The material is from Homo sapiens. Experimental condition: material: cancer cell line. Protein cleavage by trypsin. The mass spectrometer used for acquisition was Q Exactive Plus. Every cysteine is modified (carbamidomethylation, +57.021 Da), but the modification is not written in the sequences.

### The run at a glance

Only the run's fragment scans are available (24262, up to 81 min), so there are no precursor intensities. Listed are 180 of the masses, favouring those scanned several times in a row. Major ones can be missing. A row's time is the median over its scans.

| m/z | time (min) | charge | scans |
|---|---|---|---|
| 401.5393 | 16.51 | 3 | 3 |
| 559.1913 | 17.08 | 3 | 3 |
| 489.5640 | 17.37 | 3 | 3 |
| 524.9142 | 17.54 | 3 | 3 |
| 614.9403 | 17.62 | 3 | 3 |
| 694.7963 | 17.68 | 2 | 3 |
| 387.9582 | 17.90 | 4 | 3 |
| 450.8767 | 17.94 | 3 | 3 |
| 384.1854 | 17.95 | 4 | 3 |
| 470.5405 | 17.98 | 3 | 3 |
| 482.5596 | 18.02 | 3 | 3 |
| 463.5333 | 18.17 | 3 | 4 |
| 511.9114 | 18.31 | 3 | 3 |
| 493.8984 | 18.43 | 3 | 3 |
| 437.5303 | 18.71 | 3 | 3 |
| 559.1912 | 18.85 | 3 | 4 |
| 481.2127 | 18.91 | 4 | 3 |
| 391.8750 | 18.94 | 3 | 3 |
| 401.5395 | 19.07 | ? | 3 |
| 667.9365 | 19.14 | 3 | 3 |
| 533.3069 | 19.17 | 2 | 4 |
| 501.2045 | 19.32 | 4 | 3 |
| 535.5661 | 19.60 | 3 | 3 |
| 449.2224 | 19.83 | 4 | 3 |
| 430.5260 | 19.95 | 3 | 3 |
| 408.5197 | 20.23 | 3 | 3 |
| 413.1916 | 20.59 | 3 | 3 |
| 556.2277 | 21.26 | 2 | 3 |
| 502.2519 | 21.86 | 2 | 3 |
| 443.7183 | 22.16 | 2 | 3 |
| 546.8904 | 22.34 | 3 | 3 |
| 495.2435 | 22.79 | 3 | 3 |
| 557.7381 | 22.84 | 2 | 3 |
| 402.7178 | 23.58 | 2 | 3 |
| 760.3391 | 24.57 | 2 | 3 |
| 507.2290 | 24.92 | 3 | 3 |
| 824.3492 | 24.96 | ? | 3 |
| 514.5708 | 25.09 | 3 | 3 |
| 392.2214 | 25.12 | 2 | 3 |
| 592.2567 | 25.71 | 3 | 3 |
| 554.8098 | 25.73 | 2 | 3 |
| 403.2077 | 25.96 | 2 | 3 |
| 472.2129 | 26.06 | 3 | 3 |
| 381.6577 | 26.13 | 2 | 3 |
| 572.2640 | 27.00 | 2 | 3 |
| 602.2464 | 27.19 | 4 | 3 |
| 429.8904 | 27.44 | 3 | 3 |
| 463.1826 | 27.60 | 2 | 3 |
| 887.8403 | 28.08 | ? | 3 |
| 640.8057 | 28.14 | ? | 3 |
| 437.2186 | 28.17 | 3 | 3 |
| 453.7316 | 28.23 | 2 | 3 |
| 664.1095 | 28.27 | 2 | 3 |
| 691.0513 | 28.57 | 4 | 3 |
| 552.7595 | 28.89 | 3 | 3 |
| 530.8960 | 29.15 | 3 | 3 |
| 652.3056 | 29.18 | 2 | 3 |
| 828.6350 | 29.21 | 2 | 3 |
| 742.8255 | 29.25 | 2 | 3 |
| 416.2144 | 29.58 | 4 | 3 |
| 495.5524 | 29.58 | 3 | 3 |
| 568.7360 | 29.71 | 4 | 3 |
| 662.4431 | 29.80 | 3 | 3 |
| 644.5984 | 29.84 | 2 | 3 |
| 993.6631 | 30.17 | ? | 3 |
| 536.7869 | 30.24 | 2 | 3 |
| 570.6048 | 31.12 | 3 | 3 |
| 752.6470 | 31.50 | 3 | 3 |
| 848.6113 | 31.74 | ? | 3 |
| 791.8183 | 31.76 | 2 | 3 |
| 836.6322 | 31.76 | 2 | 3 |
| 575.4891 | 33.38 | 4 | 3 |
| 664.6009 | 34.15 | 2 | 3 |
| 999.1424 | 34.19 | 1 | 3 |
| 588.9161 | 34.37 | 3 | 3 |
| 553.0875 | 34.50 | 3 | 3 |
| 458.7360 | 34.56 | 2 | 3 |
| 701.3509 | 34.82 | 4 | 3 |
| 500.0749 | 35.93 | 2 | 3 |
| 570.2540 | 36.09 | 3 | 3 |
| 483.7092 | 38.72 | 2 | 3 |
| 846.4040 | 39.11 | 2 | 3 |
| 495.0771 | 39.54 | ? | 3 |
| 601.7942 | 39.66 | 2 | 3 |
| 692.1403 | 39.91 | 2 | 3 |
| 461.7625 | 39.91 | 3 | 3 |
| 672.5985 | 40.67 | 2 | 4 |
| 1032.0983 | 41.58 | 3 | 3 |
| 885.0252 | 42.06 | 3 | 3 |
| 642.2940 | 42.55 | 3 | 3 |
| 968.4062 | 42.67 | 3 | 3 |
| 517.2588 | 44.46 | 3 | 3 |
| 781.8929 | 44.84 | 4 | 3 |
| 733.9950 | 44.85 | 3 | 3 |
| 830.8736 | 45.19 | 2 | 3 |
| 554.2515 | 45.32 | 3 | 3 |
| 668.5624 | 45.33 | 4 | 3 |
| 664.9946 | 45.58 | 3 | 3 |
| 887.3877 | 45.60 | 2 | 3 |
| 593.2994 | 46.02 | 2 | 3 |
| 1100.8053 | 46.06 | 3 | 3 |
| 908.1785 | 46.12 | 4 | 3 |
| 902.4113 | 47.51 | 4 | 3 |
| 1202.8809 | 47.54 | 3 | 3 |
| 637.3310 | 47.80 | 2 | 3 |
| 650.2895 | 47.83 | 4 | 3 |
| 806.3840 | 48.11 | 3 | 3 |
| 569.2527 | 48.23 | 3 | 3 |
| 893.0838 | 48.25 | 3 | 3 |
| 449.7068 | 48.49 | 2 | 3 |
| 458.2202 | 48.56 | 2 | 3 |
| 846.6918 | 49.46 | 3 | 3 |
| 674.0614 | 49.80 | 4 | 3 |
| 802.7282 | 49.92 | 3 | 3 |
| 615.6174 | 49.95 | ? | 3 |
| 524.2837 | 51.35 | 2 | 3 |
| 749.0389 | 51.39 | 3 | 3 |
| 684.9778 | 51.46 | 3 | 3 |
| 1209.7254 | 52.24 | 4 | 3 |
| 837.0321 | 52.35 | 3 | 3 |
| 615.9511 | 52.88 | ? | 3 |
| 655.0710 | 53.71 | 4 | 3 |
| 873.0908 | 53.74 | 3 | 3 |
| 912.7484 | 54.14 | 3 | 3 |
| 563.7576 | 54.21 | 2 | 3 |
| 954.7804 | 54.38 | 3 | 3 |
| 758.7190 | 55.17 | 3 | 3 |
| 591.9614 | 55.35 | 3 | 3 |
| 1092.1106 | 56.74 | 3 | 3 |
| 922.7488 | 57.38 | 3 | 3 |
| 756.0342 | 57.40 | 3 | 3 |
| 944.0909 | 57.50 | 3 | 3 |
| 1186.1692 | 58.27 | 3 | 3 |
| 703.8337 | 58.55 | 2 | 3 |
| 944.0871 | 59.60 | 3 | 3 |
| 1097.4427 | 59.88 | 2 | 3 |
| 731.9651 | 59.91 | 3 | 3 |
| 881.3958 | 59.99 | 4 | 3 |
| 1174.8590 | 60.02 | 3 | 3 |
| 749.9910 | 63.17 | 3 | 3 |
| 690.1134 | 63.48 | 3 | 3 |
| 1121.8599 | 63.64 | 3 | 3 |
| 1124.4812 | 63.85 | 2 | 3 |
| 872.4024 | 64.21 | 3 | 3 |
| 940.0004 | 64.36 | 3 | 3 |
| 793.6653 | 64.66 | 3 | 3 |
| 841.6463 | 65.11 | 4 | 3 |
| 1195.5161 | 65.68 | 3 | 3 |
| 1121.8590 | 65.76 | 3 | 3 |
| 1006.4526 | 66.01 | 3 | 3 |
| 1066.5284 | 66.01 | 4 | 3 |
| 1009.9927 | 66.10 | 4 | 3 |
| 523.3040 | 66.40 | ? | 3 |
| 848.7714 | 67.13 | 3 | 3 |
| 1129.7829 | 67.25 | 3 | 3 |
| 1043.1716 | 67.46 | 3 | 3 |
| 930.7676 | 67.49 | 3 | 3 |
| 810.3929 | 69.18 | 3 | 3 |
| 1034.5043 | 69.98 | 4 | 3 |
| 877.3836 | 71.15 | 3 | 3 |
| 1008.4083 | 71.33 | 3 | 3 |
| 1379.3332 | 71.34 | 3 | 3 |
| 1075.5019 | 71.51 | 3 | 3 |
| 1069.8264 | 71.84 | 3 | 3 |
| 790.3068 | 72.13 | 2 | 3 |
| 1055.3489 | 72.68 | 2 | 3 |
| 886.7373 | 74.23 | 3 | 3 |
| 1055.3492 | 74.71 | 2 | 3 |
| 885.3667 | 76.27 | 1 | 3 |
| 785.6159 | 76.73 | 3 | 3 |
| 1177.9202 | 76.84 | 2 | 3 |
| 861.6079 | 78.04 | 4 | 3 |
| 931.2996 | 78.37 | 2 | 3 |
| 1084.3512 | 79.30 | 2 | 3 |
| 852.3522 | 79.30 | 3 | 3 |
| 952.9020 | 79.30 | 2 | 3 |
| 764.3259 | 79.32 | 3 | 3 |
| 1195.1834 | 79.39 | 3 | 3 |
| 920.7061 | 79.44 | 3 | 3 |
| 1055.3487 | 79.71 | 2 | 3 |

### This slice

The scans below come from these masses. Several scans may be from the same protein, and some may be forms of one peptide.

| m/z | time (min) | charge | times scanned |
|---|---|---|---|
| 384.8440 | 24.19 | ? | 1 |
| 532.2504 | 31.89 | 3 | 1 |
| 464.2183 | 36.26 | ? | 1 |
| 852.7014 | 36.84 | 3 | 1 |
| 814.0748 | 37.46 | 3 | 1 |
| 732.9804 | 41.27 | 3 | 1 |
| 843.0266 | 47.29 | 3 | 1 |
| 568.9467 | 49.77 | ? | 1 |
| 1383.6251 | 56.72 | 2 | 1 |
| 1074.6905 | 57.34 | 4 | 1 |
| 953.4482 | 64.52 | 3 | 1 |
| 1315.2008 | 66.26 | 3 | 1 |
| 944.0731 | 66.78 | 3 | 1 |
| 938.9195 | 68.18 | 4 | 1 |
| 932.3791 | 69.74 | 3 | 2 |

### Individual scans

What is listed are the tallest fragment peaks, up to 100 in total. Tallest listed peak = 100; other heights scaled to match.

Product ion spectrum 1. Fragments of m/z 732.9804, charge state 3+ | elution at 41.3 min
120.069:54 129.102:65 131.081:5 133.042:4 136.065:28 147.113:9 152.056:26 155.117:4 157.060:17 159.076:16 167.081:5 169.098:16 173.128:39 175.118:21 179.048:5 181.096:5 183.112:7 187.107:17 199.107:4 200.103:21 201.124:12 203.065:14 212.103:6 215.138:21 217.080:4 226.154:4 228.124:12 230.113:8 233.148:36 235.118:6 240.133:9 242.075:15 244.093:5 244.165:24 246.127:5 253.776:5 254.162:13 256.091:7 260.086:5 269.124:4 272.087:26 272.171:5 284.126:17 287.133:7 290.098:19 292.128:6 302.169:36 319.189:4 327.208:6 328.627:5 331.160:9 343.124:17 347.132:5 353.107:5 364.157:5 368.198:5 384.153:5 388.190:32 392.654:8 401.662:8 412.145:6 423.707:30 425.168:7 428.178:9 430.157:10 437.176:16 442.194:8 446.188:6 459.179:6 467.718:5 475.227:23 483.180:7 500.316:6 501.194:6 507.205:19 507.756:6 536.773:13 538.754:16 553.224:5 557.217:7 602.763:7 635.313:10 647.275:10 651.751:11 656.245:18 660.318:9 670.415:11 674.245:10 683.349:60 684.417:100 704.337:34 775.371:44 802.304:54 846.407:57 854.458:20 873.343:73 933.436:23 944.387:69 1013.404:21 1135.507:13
Matches:
1. KGGS(ph)YTQAASSDSAQGSDVSLT 85%
2. KGGSYT(ph)QAASSDSAQGSDVSLT 5%
Protein: HLA class I histocompatibility antigen, A alpha chain (HLA-A, P04439)
What each peak is (first sequence):
ion	m/z
y2 +LT	233.15
b6	674.25
b7 +Q	802.30
b7++	401.66
b8 +A	873.34
b8++	437.18
b9 +A	944.39
y2-H2O	215.14
y3-H2O	302.17
y7-H2O	660.32
b2-NH3	169.10
b5-H3PO4	475.23
b6-H2O	656.25
b6-H2O++	328.63
b7-H3PO4	704.34
b7-H2O++	392.65
b8-H3PO4	775.37
b8-H3PO4++	388.19
b8-H2O++	428.18
b9-H3PO4	846.41
b9-H3PO4++	423.71
b10-H3PO4	933.44
b10-H2O	1013.40
b10-H2O++	507.21
b12-H3PO4	1135.51
b13-H2O++	651.75
b14-H3PO4++	647.28
internal AS-CO	131.08
internal AS	159.08
internal SL-CO	173.13
internal SL-H2O	183.11
internal VS	187.11
internal QA	200.10
internal SL	201.12
internal SD	203.07
internal TQ-H2O	212.10
internal TQ	230.11
internal GSD-H2O	242.08
internal GSD	260.09
internal SAQ-H2O	269.12
internal SSD-H2O	272.09
internal SAQ	287.13
internal SSD	290.10

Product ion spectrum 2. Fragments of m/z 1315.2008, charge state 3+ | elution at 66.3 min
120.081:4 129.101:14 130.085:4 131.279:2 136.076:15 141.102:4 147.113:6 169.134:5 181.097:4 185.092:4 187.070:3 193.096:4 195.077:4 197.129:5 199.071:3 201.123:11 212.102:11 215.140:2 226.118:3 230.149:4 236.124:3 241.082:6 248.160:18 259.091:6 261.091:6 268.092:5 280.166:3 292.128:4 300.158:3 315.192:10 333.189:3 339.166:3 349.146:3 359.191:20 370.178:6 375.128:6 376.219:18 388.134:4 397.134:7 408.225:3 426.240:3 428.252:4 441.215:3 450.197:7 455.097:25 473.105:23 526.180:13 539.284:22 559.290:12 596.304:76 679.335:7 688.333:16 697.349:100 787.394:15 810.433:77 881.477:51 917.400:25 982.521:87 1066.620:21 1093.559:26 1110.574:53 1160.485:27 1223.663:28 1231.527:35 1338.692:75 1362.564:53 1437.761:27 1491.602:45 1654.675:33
Matches: no reliable match

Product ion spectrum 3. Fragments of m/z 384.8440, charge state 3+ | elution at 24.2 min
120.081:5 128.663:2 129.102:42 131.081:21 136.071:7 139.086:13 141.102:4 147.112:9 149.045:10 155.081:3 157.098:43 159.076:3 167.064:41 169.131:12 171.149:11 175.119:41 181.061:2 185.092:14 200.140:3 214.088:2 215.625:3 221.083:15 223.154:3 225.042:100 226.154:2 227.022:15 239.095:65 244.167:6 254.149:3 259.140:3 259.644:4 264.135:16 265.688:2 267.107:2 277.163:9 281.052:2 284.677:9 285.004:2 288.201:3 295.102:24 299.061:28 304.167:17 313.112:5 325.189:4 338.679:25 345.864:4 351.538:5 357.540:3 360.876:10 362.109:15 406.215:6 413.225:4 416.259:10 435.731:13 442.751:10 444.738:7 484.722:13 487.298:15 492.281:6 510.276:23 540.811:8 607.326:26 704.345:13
Matches:
1. SPPPS(ph)PPTHR 98%
Protein: Nuclear envelope pore membrane protein POM 121 (POM121, Q96HA1)
What each peak is:
ion	m/z
y1 +R	175.12
y3 +TH	413.23
y4 +P	510.28
y5 +P	607.33
y5++	304.17
y8++ +PPS(ph)	484.72
b2 +SP	185.09
y6-H3PO4++	338.68
y8-H3PO4++	435.73
b3-H2O	264.14
a2	157.10
a3	254.15
internal PPS(ph)	362.11

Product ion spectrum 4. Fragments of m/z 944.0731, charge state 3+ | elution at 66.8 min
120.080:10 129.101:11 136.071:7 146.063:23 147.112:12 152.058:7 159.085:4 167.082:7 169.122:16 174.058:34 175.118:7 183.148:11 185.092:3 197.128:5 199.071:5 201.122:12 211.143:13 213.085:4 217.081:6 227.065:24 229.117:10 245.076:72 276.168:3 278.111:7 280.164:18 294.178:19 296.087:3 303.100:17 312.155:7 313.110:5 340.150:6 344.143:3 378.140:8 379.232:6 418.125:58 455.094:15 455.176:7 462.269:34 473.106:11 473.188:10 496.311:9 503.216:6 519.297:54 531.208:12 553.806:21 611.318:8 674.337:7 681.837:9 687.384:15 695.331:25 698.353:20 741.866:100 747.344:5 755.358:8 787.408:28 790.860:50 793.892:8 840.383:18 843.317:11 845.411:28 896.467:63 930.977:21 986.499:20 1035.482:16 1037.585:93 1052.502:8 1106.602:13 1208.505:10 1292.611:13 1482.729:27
Matches:
1. (ac)-MEDLDQS(ph)PLVSSSDS(ph)PPRPQPAFK 99%
Protein: Reticulon-4 (RTN4, Q9NQC3)
What each peak is:
ion	m/z
y1 +K	147.11
y2 +F	294.18
y4 +PA	462.27
y6 +PQ	687.38
y9 +PPR	1037.59
y9++	519.30
y13++	747.34
y14++ +S	790.86
y15++ +V	840.38
b1 +(ac)-M	174.06
b2 +E	303.10
b3 +D	418.13
b4 +L	531.21
y1-H2O	129.10
y2-H2O	276.17
y10-H3PO4	1106.60
y10-H3PO4++	553.81
y11-H3PO4++	611.32
y13-H3PO4++	698.35
y14-H3PO4	1482.73
y14-H3PO4++	741.87
y17-H3PO4++	896.47
b7-H3PO4	843.32
a1	146.06
a4	503.22
internal PL-CO	183.15
internal DL-CO	201.12
internal PL	211.14
internal ED-CO	217.08
internal ED-H2O	227.07
internal DL	229.12
internal ED	245.08
internal DLD	344.14
internal S(ph)PL	378.14
internal EDLD	473.19
immonium F	120.08

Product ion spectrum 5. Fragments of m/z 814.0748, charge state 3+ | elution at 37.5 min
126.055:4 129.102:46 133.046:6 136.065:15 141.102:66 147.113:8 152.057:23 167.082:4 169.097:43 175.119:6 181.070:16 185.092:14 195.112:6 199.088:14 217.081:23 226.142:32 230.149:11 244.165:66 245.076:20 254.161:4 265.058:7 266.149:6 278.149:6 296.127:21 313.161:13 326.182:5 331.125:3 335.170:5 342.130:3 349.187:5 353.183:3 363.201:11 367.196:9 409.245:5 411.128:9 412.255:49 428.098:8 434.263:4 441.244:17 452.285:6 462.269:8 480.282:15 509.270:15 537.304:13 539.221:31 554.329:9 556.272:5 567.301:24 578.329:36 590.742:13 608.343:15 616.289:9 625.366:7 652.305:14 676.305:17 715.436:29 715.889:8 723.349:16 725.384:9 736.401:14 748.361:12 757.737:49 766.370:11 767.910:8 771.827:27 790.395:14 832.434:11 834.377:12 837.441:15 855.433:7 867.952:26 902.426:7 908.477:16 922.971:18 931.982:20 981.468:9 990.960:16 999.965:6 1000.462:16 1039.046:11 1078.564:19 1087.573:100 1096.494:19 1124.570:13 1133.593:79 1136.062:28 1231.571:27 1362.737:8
Matches:
1. APPTLQAETATKPQATSAPS(ph)PAPK 99%
Protein: Nuclear envelope pore membrane protein POM 121 (POM121, Q96HA1) (or a close relative)
What each peak is:
ion	m/z
y1 +K	147.11
y2 +P	244.17
y4 +PA	412.26
y6 +PS(ph)	676.31
y8 +SA	834.38
y12	1231.57
y12++	616.29
y23+++	790.40
b2 +AP	169.10
b3 +P	266.15
b4 +T	367.20
b5 +L	480.28
b6 +Q	608.34
y1-H2O	129.10
y6-H3PO4	578.33
y8-H3PO4	736.40
y9-H3PO4	837.44
y10-H3PO4	908.48
y12-H3PO4	1133.59
y12-H3PO4++	567.30
y14-H3PO4	1362.74
y16-H3PO4++	767.91
y17-H3PO4++	832.43
y18-H3PO4++	867.95
y19-H3PO4++	931.98
y21-H3PO4++	1039.05
y22-H3PO4++	1087.57
b4-H2O	349.19
b5-H2O	462.27
b19-NH3++	922.97
a2	141.10
a5	452.29
internal PP	195.11
internal TK	230.15
internal PS(ph)	265.06
internal PPTL	409.25
internal PPTLQ	537.30
internal PQATSA	556.27

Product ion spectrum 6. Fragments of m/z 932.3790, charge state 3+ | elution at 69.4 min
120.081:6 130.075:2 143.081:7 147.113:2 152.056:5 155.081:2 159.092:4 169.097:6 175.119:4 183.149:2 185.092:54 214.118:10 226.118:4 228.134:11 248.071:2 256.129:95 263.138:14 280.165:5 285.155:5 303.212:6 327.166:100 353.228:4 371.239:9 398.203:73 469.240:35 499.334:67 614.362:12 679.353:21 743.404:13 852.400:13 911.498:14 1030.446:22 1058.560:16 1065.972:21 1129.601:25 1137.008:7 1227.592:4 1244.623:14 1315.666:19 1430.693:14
Matches:
1. (ac)-AAAAAAAGDS(ph)DSWDADAFS(ph)VEDPVRK 95%
Protein: Eukaryotic translation initiation factor 3 subunit J (EIF3J, O75822)
What each peak is:
ion	m/z
y1 +K	147.11
y2 +R	303.21
y4 +PV	499.33
y5 +D	614.36
y6 +E	743.40
b2 +(ac)-AA	185.09
b3 +A	256.13
b4 +A	327.17
b5 +A	398.20
b6 +A	469.24
y8-H3PO4	911.50
y9-H3PO4	1058.56
y10-H3PO4	1129.60
y11-H3PO4	1244.62
y12-H3PO4	1315.67
y13-H3PO4	1430.69
y15-H3PO4++	852.40
a3	228.13
internal AA	143.08
internal AAA	214.12
internal AAAA	285.16
internal PVR	353.23
immonium F	120.08
immonium W	159.09

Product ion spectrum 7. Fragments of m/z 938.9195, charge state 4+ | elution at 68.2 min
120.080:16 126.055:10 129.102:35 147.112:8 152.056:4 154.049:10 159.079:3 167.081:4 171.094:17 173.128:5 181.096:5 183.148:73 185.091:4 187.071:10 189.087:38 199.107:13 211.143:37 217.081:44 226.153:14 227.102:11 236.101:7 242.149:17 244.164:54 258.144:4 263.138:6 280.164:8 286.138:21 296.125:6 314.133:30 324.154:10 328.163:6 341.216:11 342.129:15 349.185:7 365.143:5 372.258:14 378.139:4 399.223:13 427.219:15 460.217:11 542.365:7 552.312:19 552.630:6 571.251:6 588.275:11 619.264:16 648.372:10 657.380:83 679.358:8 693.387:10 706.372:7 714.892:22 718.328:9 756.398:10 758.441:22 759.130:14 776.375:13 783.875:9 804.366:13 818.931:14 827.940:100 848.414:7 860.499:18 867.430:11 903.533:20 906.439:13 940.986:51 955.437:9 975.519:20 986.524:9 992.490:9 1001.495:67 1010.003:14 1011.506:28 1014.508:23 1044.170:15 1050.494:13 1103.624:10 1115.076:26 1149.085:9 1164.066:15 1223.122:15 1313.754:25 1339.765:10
Matches:
1. SEPLPTFNQFS(ph)PIS(ph)S(ph)PEPEDPIKDNGFGIKPK 75%
2. SEPLPT(ph)FNQFS(ph)PISS(ph)PEPEDPIKDNGFGIKPK 10%
3. SEPLPT(ph)FNQFSPIS(ph)S(ph)PEPEDPIKDNGFGIKPK 5%
Protein: Zinc finger protein 592 (ZNF592, Q92610)
What each peak is (first sequence):
ion	m/z
y1 +K	147.11
y2 +P	244.16
y3 +K	372.26
y5 +GI	542.37
y8 +NGF	860.50
y9 +D	975.52
y10 +K	1103.62
y10++	552.31
y12 +PI	1313.75
y12++	657.38
y13++ +D	714.89
y15++ +PE	827.94
y17++ +PE	940.99
b2 +SE	217.08
b3 +P	314.13
b4 +L	427.22
y1-H2O	129.10
y2-H2O	226.15
y12-H2O++	648.37
y15-H2O++	818.93
y21-H3PO4++	1164.07
b3-H2O	296.13
a2	189.09
a3	286.14
a4	399.22
internal PT-H2O	181.10
internal PL-CO	183.15
internal PT	199.11
internal PL	211.14
internal EP	227.10
internal PEP	324.15
internal PED	342.13
internal S(ph)PI	378.14
internal PTFN	460.22
internal PTFNQ	588.28
immonium F	120.08

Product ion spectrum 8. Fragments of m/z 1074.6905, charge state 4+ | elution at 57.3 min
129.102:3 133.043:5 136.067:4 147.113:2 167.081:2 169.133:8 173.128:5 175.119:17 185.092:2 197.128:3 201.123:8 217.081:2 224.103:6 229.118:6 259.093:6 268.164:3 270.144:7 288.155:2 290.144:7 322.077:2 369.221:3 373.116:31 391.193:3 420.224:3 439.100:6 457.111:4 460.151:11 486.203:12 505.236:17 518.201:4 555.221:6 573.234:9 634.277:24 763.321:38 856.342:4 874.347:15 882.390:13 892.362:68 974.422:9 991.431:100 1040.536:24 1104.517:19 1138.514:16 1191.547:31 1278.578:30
Matches:
1. LSSSEETESTQCCPGS(ph)PVAQTESPCDLSSIVEEENTDR 35%
2. LSSSEETESTQCCPGSPVAQTES(ph)PCDLSSIVEEENTDR 20%
3. LSSSEETES(ph)TQCCPGSPVAQTESPCDLSSIVEEENTDR 10%
4. LSSS(ph)EETESTQCCPGSPVAQTESPCDLSSIVEEENTDR 5%
5. none of these 30%
Protein: A-kinase anchor protein 13 (AKAP13, Q12802), if the peptide is right
What each peak is (first sequence):
ion	m/z
y1 +R	175.12
y2 +D	290.14
y3 +T	391.19
y4 +N	505.24
y5 +E	634.28
y6 +E	763.32
y7 +E	892.36
y8 +V	991.43
y9 +I	1104.52
y10 +S	1191.55
y11 +S	1278.58
y15++	882.39
b2 +LS	201.12
b3 +S	288.16
y7-H2O	874.35
b3-H2O	270.14
a2	173.13
internal SP-H2O	167.08
internal PV-CO	169.13
internal SP	185.09
internal PV	197.13
internal SE	217.08
internal DL	229.12
internal EE	259.09
internal PVA	268.16
internal PGS(ph)	322.08
internal PCD	373.12
internal SPCD	460.15
internal PCDL	486.20
internal PGS(ph)PV	518.20
internal PCDLS	573.23
immonium C(cam)	133.04

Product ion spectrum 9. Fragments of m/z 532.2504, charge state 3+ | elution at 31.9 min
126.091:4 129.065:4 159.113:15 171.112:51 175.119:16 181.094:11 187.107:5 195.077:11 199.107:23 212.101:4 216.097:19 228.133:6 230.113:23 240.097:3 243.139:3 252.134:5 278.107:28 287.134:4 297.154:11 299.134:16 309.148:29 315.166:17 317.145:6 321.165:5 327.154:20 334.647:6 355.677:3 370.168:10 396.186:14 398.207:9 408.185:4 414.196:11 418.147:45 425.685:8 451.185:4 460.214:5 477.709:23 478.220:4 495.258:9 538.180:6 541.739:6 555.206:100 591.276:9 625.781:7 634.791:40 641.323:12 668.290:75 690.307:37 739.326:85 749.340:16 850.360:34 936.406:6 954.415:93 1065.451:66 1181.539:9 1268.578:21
Matches:
1. PTQSVQSQALHY(ph)R 99%
Protein: Serine/threonine-protein kinase TAO3 (TAOK3, Q9H2K8)
What each peak is:
ion	m/z
y1 +R	175.12
y2 +Y(ph)	418.15
y3 +H	555.21
y3++	278.11
y4 +L	668.29
y4++	334.65
y5 +A	739.33
y5++	370.17
y7 +SQ	954.42
y7++	477.71
y8++ +Q	541.74
y9 +V	1181.54
y9++	591.28
y10 +S	1268.58
y10++	634.79
y12++ +TQ	749.34
b2 +PT	199.11
b4 +QS	414.20
b6 +VQ	641.32
y3-NH3	538.18
y6-NH3	850.36
y6-NH3++	425.69
y7-H2O	936.41
y8-NH3	1065.45
y10-H2O++	625.78
y11-NH3++	690.31
b2-H2O	181.09
b4-H2O	396.19
b5-H2O	495.26
a2	171.11
internal SV-CO	159.11
internal SV	187.11
internal TQ-H2O	212.10
internal QS	216.10
internal VQ	228.13
internal TQ	230.11
internal SQA	287.13
internal QSV-H2O	297.15
internal TQS-H2O	299.13
internal QSV	315.17
internal TQS	317.15

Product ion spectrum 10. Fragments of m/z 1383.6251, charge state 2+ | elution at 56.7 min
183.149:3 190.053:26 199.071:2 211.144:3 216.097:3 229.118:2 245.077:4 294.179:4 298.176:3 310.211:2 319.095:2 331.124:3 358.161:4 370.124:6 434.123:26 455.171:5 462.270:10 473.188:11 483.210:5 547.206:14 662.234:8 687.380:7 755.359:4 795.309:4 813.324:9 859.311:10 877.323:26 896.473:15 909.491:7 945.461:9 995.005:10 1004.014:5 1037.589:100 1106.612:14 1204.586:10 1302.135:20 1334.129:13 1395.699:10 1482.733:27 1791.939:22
Compared with scan 4, the neutral mass is about 63.96 Da lighter. The peaks in common include that scan's y2, y4, y6 and y9.
Matches:
1. (ac)-M(ox)EDLDQSPLVSSSDS(ph)PPRPQPAFK 99%
Protein: Reticulon-4 (RTN4, Q9NQC3)
What each peak is:
ion	m/z
y2 +FK	294.18
y4 +PA	462.27
y6 +PQ	687.38
y9 +PPR	1037.59
y10 +S(ph)	1204.59
y17++	945.46
b1 +(ac)-M(ox)	190.05
b2 +E	319.10
b3 +D	434.12
b4 +L	547.21
b5 +D	662.23
b7 +QS	877.32
y10-H3PO4	1106.61
y13-H3PO4	1395.70
y14-H3PO4	1482.73
y17-H3PO4	1791.94
y17-H3PO4++	896.47
y19-H3PO4++	1004.01
b3-CH4SO	370.12
b4-CH4SO	483.21
b7-CH4SO	813.32
b7-H2O	859.31
internal PL-CO	183.15
internal PL	211.14
internal QS	216.10
internal DL	229.12
internal ED	245.08
internal SPL	298.18
internal PLV	310.21
internal DQS	331.12
internal EDL	358.16
internal EDLD	473.19

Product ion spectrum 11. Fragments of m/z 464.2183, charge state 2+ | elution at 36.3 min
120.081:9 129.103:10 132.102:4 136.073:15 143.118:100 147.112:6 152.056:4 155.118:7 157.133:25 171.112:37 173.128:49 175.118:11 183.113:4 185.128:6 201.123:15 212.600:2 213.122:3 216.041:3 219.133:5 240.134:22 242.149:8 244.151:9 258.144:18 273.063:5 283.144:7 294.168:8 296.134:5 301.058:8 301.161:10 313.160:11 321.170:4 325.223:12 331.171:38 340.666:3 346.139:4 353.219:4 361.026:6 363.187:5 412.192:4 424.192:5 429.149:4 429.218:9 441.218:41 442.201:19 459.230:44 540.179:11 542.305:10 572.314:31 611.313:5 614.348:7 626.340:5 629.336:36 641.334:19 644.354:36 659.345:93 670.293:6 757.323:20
Matches:
1. GLSLQSS(ph)R 55%
2. GLSLQS(ph)SR 40%
Protein: Fasciculation and elongation protein zeta-1 (FEZ1, Q99689)
What each peak is (first sequence):
ion	m/z
y1 +R	175.12
y3 +SS(ph)	429.15
y5 +LQ	670.29
y6 +S	757.32
b2 +GL	171.11
b3 +S	258.14
y3-H3PO4	331.17
y4-H3PO4	459.23
y4-NH3	540.18
y5-H3PO4	572.31
y6-H3PO4	659.35
b3-H2O	240.13
b4-H2O	353.22
a2	143.12
internal LS-CO	173.13
internal LS-H2O	183.11
internal LS	201.12
internal LQ	242.15

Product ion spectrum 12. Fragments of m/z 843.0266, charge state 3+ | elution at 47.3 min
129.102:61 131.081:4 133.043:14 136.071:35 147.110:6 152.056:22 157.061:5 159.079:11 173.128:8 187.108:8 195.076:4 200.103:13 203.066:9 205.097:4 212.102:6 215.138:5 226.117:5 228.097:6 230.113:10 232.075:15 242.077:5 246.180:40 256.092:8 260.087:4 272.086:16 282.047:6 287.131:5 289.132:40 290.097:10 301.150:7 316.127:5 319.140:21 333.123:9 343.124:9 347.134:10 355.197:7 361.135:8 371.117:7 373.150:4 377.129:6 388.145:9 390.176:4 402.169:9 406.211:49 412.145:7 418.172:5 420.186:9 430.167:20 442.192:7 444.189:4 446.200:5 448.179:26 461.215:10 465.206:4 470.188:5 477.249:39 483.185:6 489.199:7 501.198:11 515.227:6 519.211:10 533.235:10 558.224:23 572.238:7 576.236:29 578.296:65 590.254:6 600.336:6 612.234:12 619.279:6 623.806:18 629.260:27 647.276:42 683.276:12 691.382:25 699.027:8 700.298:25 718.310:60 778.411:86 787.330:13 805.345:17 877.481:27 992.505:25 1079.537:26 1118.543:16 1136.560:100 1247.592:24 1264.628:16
Matches:
1. GGS(ph)YTQAASSDSAQGSDVSLTACKV 70%
2. GGSYT(ph)QAASSDSAQGSDVSLTACKV 25%
Protein: HLA class I histocompatibility antigen, A alpha chain (HLA-A, P04439)
What each peak is (first sequence):
ion	m/z
y2 +KV	246.18
y3 +C	406.21
y4 +A	477.25
y5 +T	578.30
y6 +L	691.38
y7 +S	778.41
y8 +V	877.48
y9 +D	992.51
y10 +S	1079.54
y11 +G	1136.56
y12 +Q	1264.63
b3 +GGS(ph)	282.05
y11-H2O	1118.54
y12-NH3	1247.59
y12-H2O++	623.81
b4-H3PO4	347.13
b5-H3PO4	448.18
b6-H3PO4	576.24
b7-H3PO4	647.28
b8-H3PO4	718.31
b9-H3PO4	805.35
internal VS	187.11
internal QA	200.10
internal SD	203.07
internal TQ-H2O	212.10
internal LT	215.14
internal TQ	230.11
internal AC	232.08
internal GSD-H2O	242.08
internal GSD	260.09
internal SSD-H2O	272.09
internal CK	289.13
internal SSD	290.10
internal TQA	301.15
internal TAC	333.12
internal ASSD	361.14
internal SSDS	377.13
internal QGSD	388.15
internal TACK	461.22
immonium C(cam)	133.04

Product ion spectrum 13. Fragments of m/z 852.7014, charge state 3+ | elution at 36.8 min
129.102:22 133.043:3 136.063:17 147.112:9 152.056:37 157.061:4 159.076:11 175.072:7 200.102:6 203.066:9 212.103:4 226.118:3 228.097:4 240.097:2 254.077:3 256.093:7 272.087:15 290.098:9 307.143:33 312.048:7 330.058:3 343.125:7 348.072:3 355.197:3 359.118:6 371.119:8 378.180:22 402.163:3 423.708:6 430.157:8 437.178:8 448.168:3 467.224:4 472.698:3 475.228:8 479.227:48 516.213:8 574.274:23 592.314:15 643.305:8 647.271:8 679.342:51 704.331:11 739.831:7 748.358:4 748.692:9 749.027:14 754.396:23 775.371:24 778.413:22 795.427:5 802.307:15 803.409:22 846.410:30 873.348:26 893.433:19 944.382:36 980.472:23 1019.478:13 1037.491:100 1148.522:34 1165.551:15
Against scan 1, the neutral mass is about 359.16 Da heavier. Recurring here: scan 1's b7, b8, b8++ and b9. Moved by the same mass: scan 1's y2 to 592.31 (y5 here).
Matches:
1. KGGS(ph)YTQAASSDSAQGSDVSLTACK 85%
2. KGGSYT(ph)QAASSDSAQGSDVSLTACK 15%
Protein: HLA class I histocompatibility antigen, A alpha chain (HLA-A, P04439)
What each peak is (first sequence):
ion	m/z
y1 +K	147.11
y2 +C	307.14
y3 +A	378.18
y4 +T	479.23
y5 +L	592.31
y6 +S	679.34
y7 +V	778.41
y8 +D	893.43
y9 +S	980.47
y10 +G	1037.49
y11 +Q	1165.55
b7	802.31
b8 +A	873.35
b8++	437.18
b9 +A	944.38
b9++	472.70
b10++ +S	516.21
y1-H2O	129.10
y10-H2O	1019.48
y11-NH3	1148.52
y11-H2O++	574.27
b3-NH3	226.12
b5-H3PO4	475.23
b7-H3PO4	704.33
b8-H3PO4	775.37
b9-H3PO4	846.41
b9-H3PO4++	423.71
b10-H3PO4++	467.22
b16-H3PO4++	739.83
internal SS-H2O	157.06
internal AS	159.08
internal SS	175.07
internal QA	200.10
internal SD	203.07
internal SSD-H2O	272.09
internal SSD	290.10
internal DSAQ	402.16
immonium C(cam)	133.04

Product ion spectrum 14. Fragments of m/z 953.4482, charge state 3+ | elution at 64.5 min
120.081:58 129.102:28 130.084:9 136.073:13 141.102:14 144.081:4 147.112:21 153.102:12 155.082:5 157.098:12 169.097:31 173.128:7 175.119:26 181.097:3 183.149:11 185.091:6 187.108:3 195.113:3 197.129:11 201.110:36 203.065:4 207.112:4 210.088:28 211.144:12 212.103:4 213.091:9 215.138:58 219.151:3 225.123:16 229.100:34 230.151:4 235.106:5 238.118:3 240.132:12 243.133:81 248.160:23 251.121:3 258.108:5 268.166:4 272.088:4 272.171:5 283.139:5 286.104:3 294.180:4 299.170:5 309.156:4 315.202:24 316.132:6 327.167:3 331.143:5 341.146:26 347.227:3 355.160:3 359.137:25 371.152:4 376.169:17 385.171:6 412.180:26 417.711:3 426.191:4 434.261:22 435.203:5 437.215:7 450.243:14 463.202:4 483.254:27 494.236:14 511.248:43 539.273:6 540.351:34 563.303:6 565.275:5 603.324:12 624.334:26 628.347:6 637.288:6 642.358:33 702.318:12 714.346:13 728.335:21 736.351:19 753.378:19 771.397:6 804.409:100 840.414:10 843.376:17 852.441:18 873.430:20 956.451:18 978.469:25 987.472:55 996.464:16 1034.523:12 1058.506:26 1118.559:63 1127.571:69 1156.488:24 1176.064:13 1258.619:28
Matches:
1. ELVPDQAVISDSTFSLANS(ph)PGSESVTK 99%
Protein: A-kinase anchor protein 13 (AKAP13, Q12802)
What each peak is:
ion	m/z
y1 +K	147.11
y2 +T	248.16
y3 +V	347.23
y4 +S	434.26
y5 +E	563.30
y8 +PGS	804.41
y11 +ANS(ph)	1156.49
b2 +EL	243.13
b7	753.38
b8 +V	852.44
y1-H2O	129.10
y1-NH3	130.08
y2-H2O	230.15
y9-H3PO4	873.43
y9-H3PO4++	437.22
y10-H3PO4	987.47
y10-H3PO4++	494.24
y11-H3PO4	1058.51
y13-H3PO4	1258.62
b2-H2O	225.12
b7-NH3	736.35
a2	215.14
internal QAV	299.17
internal PDQ	341.15
internal PDQA	412.18
internal PDQAV	511.25
internal PDQAVI	624.33
immonium F	120.08

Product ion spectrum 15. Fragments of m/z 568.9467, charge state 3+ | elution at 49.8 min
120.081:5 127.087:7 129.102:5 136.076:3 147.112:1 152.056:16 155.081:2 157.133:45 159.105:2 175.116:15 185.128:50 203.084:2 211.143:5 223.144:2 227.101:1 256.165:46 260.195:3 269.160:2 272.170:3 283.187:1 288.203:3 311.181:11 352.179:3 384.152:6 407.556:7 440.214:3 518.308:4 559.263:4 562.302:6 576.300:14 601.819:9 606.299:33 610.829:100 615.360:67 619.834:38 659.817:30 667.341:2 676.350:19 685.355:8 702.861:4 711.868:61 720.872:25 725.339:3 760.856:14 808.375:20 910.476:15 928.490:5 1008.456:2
Matches:
1. ALAMPGRPES(ph)PPVFR 99%
Protein: KN motif and ankyrin repeat domain-containing protein 2 (KANK2, Q63ZY3)
What each peak is:
ion	m/z
y4	518.31
y5 +P	615.36
y8 +PES(ph)	1008.46
y11++ +PGR	659.82
y12++ +M	725.34
y13++ +A	760.86
b2 +AL	185.13
b3 +A	256.17
y8-H3PO4	910.48
y10-H3PO4++	562.30
y11-H3PO4++	610.83
y12-H3PO4++	676.35
y13-H3PO4++	711.87
a2	157.13
internal PG-CO	127.09
internal PG	155.08
internal AM	203.08
internal PE	227.10
internal PGR	311.18
immonium F	120.08

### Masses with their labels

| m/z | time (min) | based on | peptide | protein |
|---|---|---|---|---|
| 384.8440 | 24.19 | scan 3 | SPPPS(ph)PPTHR | POM121 |
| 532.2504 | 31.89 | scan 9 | PTQSVQSQALHY(ph)R | TAOK3 |
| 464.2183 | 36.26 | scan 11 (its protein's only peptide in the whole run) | GLSLQSS(ph)R (site uncertain) | FEZ1 (rests on one peptide) |
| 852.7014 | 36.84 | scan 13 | KGGS(ph)YTQAASSDSAQGSDVSLTACK (site uncertain) | HLA-A |
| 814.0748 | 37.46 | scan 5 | APPTLQAETATKPQATSAPS(ph)PAPK | POM121 (or a close relative) |
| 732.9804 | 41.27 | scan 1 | KGGS(ph)YTQAASSDSAQGSDVSLT (site uncertain) | HLA-A |
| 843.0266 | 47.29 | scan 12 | GGS(ph)YTQAASSDSAQGSDVSLTACKV (site uncertain) | HLA-A |
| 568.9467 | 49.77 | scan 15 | ALAMPGRPES(ph)PPVFR | KANK2 |
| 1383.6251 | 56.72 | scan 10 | (ac)-M(ox)EDLDQSPLVSSSDS(ph)PPRPQPAFK | RTN4 |
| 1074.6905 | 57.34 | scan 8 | LSSSEETESTQCCPGS(ph)PVAQTESPCDLSSIVEEENTDR (only a guess) | AKAP13, if the peptide is right |
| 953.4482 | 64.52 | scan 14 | ELVPDQAVISDSTFSLANS(ph)PGSESVTK | AKAP13 |
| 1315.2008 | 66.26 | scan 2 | unlabelled | - |
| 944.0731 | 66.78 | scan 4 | (ac)-MEDLDQS(ph)PLVSSSDS(ph)PPRPQPAFK | RTN4 |
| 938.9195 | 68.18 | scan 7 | SEPLPTFNQFS(ph)PIS(ph)S(ph)PEPEDPIKDNGFGIKPK (site uncertain) | ZNF592 |
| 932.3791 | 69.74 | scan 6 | (ac)-AAAAAAAGDS(ph)DSWDADAFS(ph)VEDPVRK | EIF3J |

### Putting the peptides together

- Scans 1, 12 and 13: 3 peptides of HLA class I histocompatibility antigen, A alpha chain (HLA-A, P04439). These scans cover residues 340-365 of its 365 residues.
- Scans 3 and 5: 2 peptides of Nuclear envelope pore membrane protein POM 121 (POM121, Q96HA1). These scans cover residues 184-193 and 678-701 of its 1249 residues. 1 of the peptides could also come from a close relative.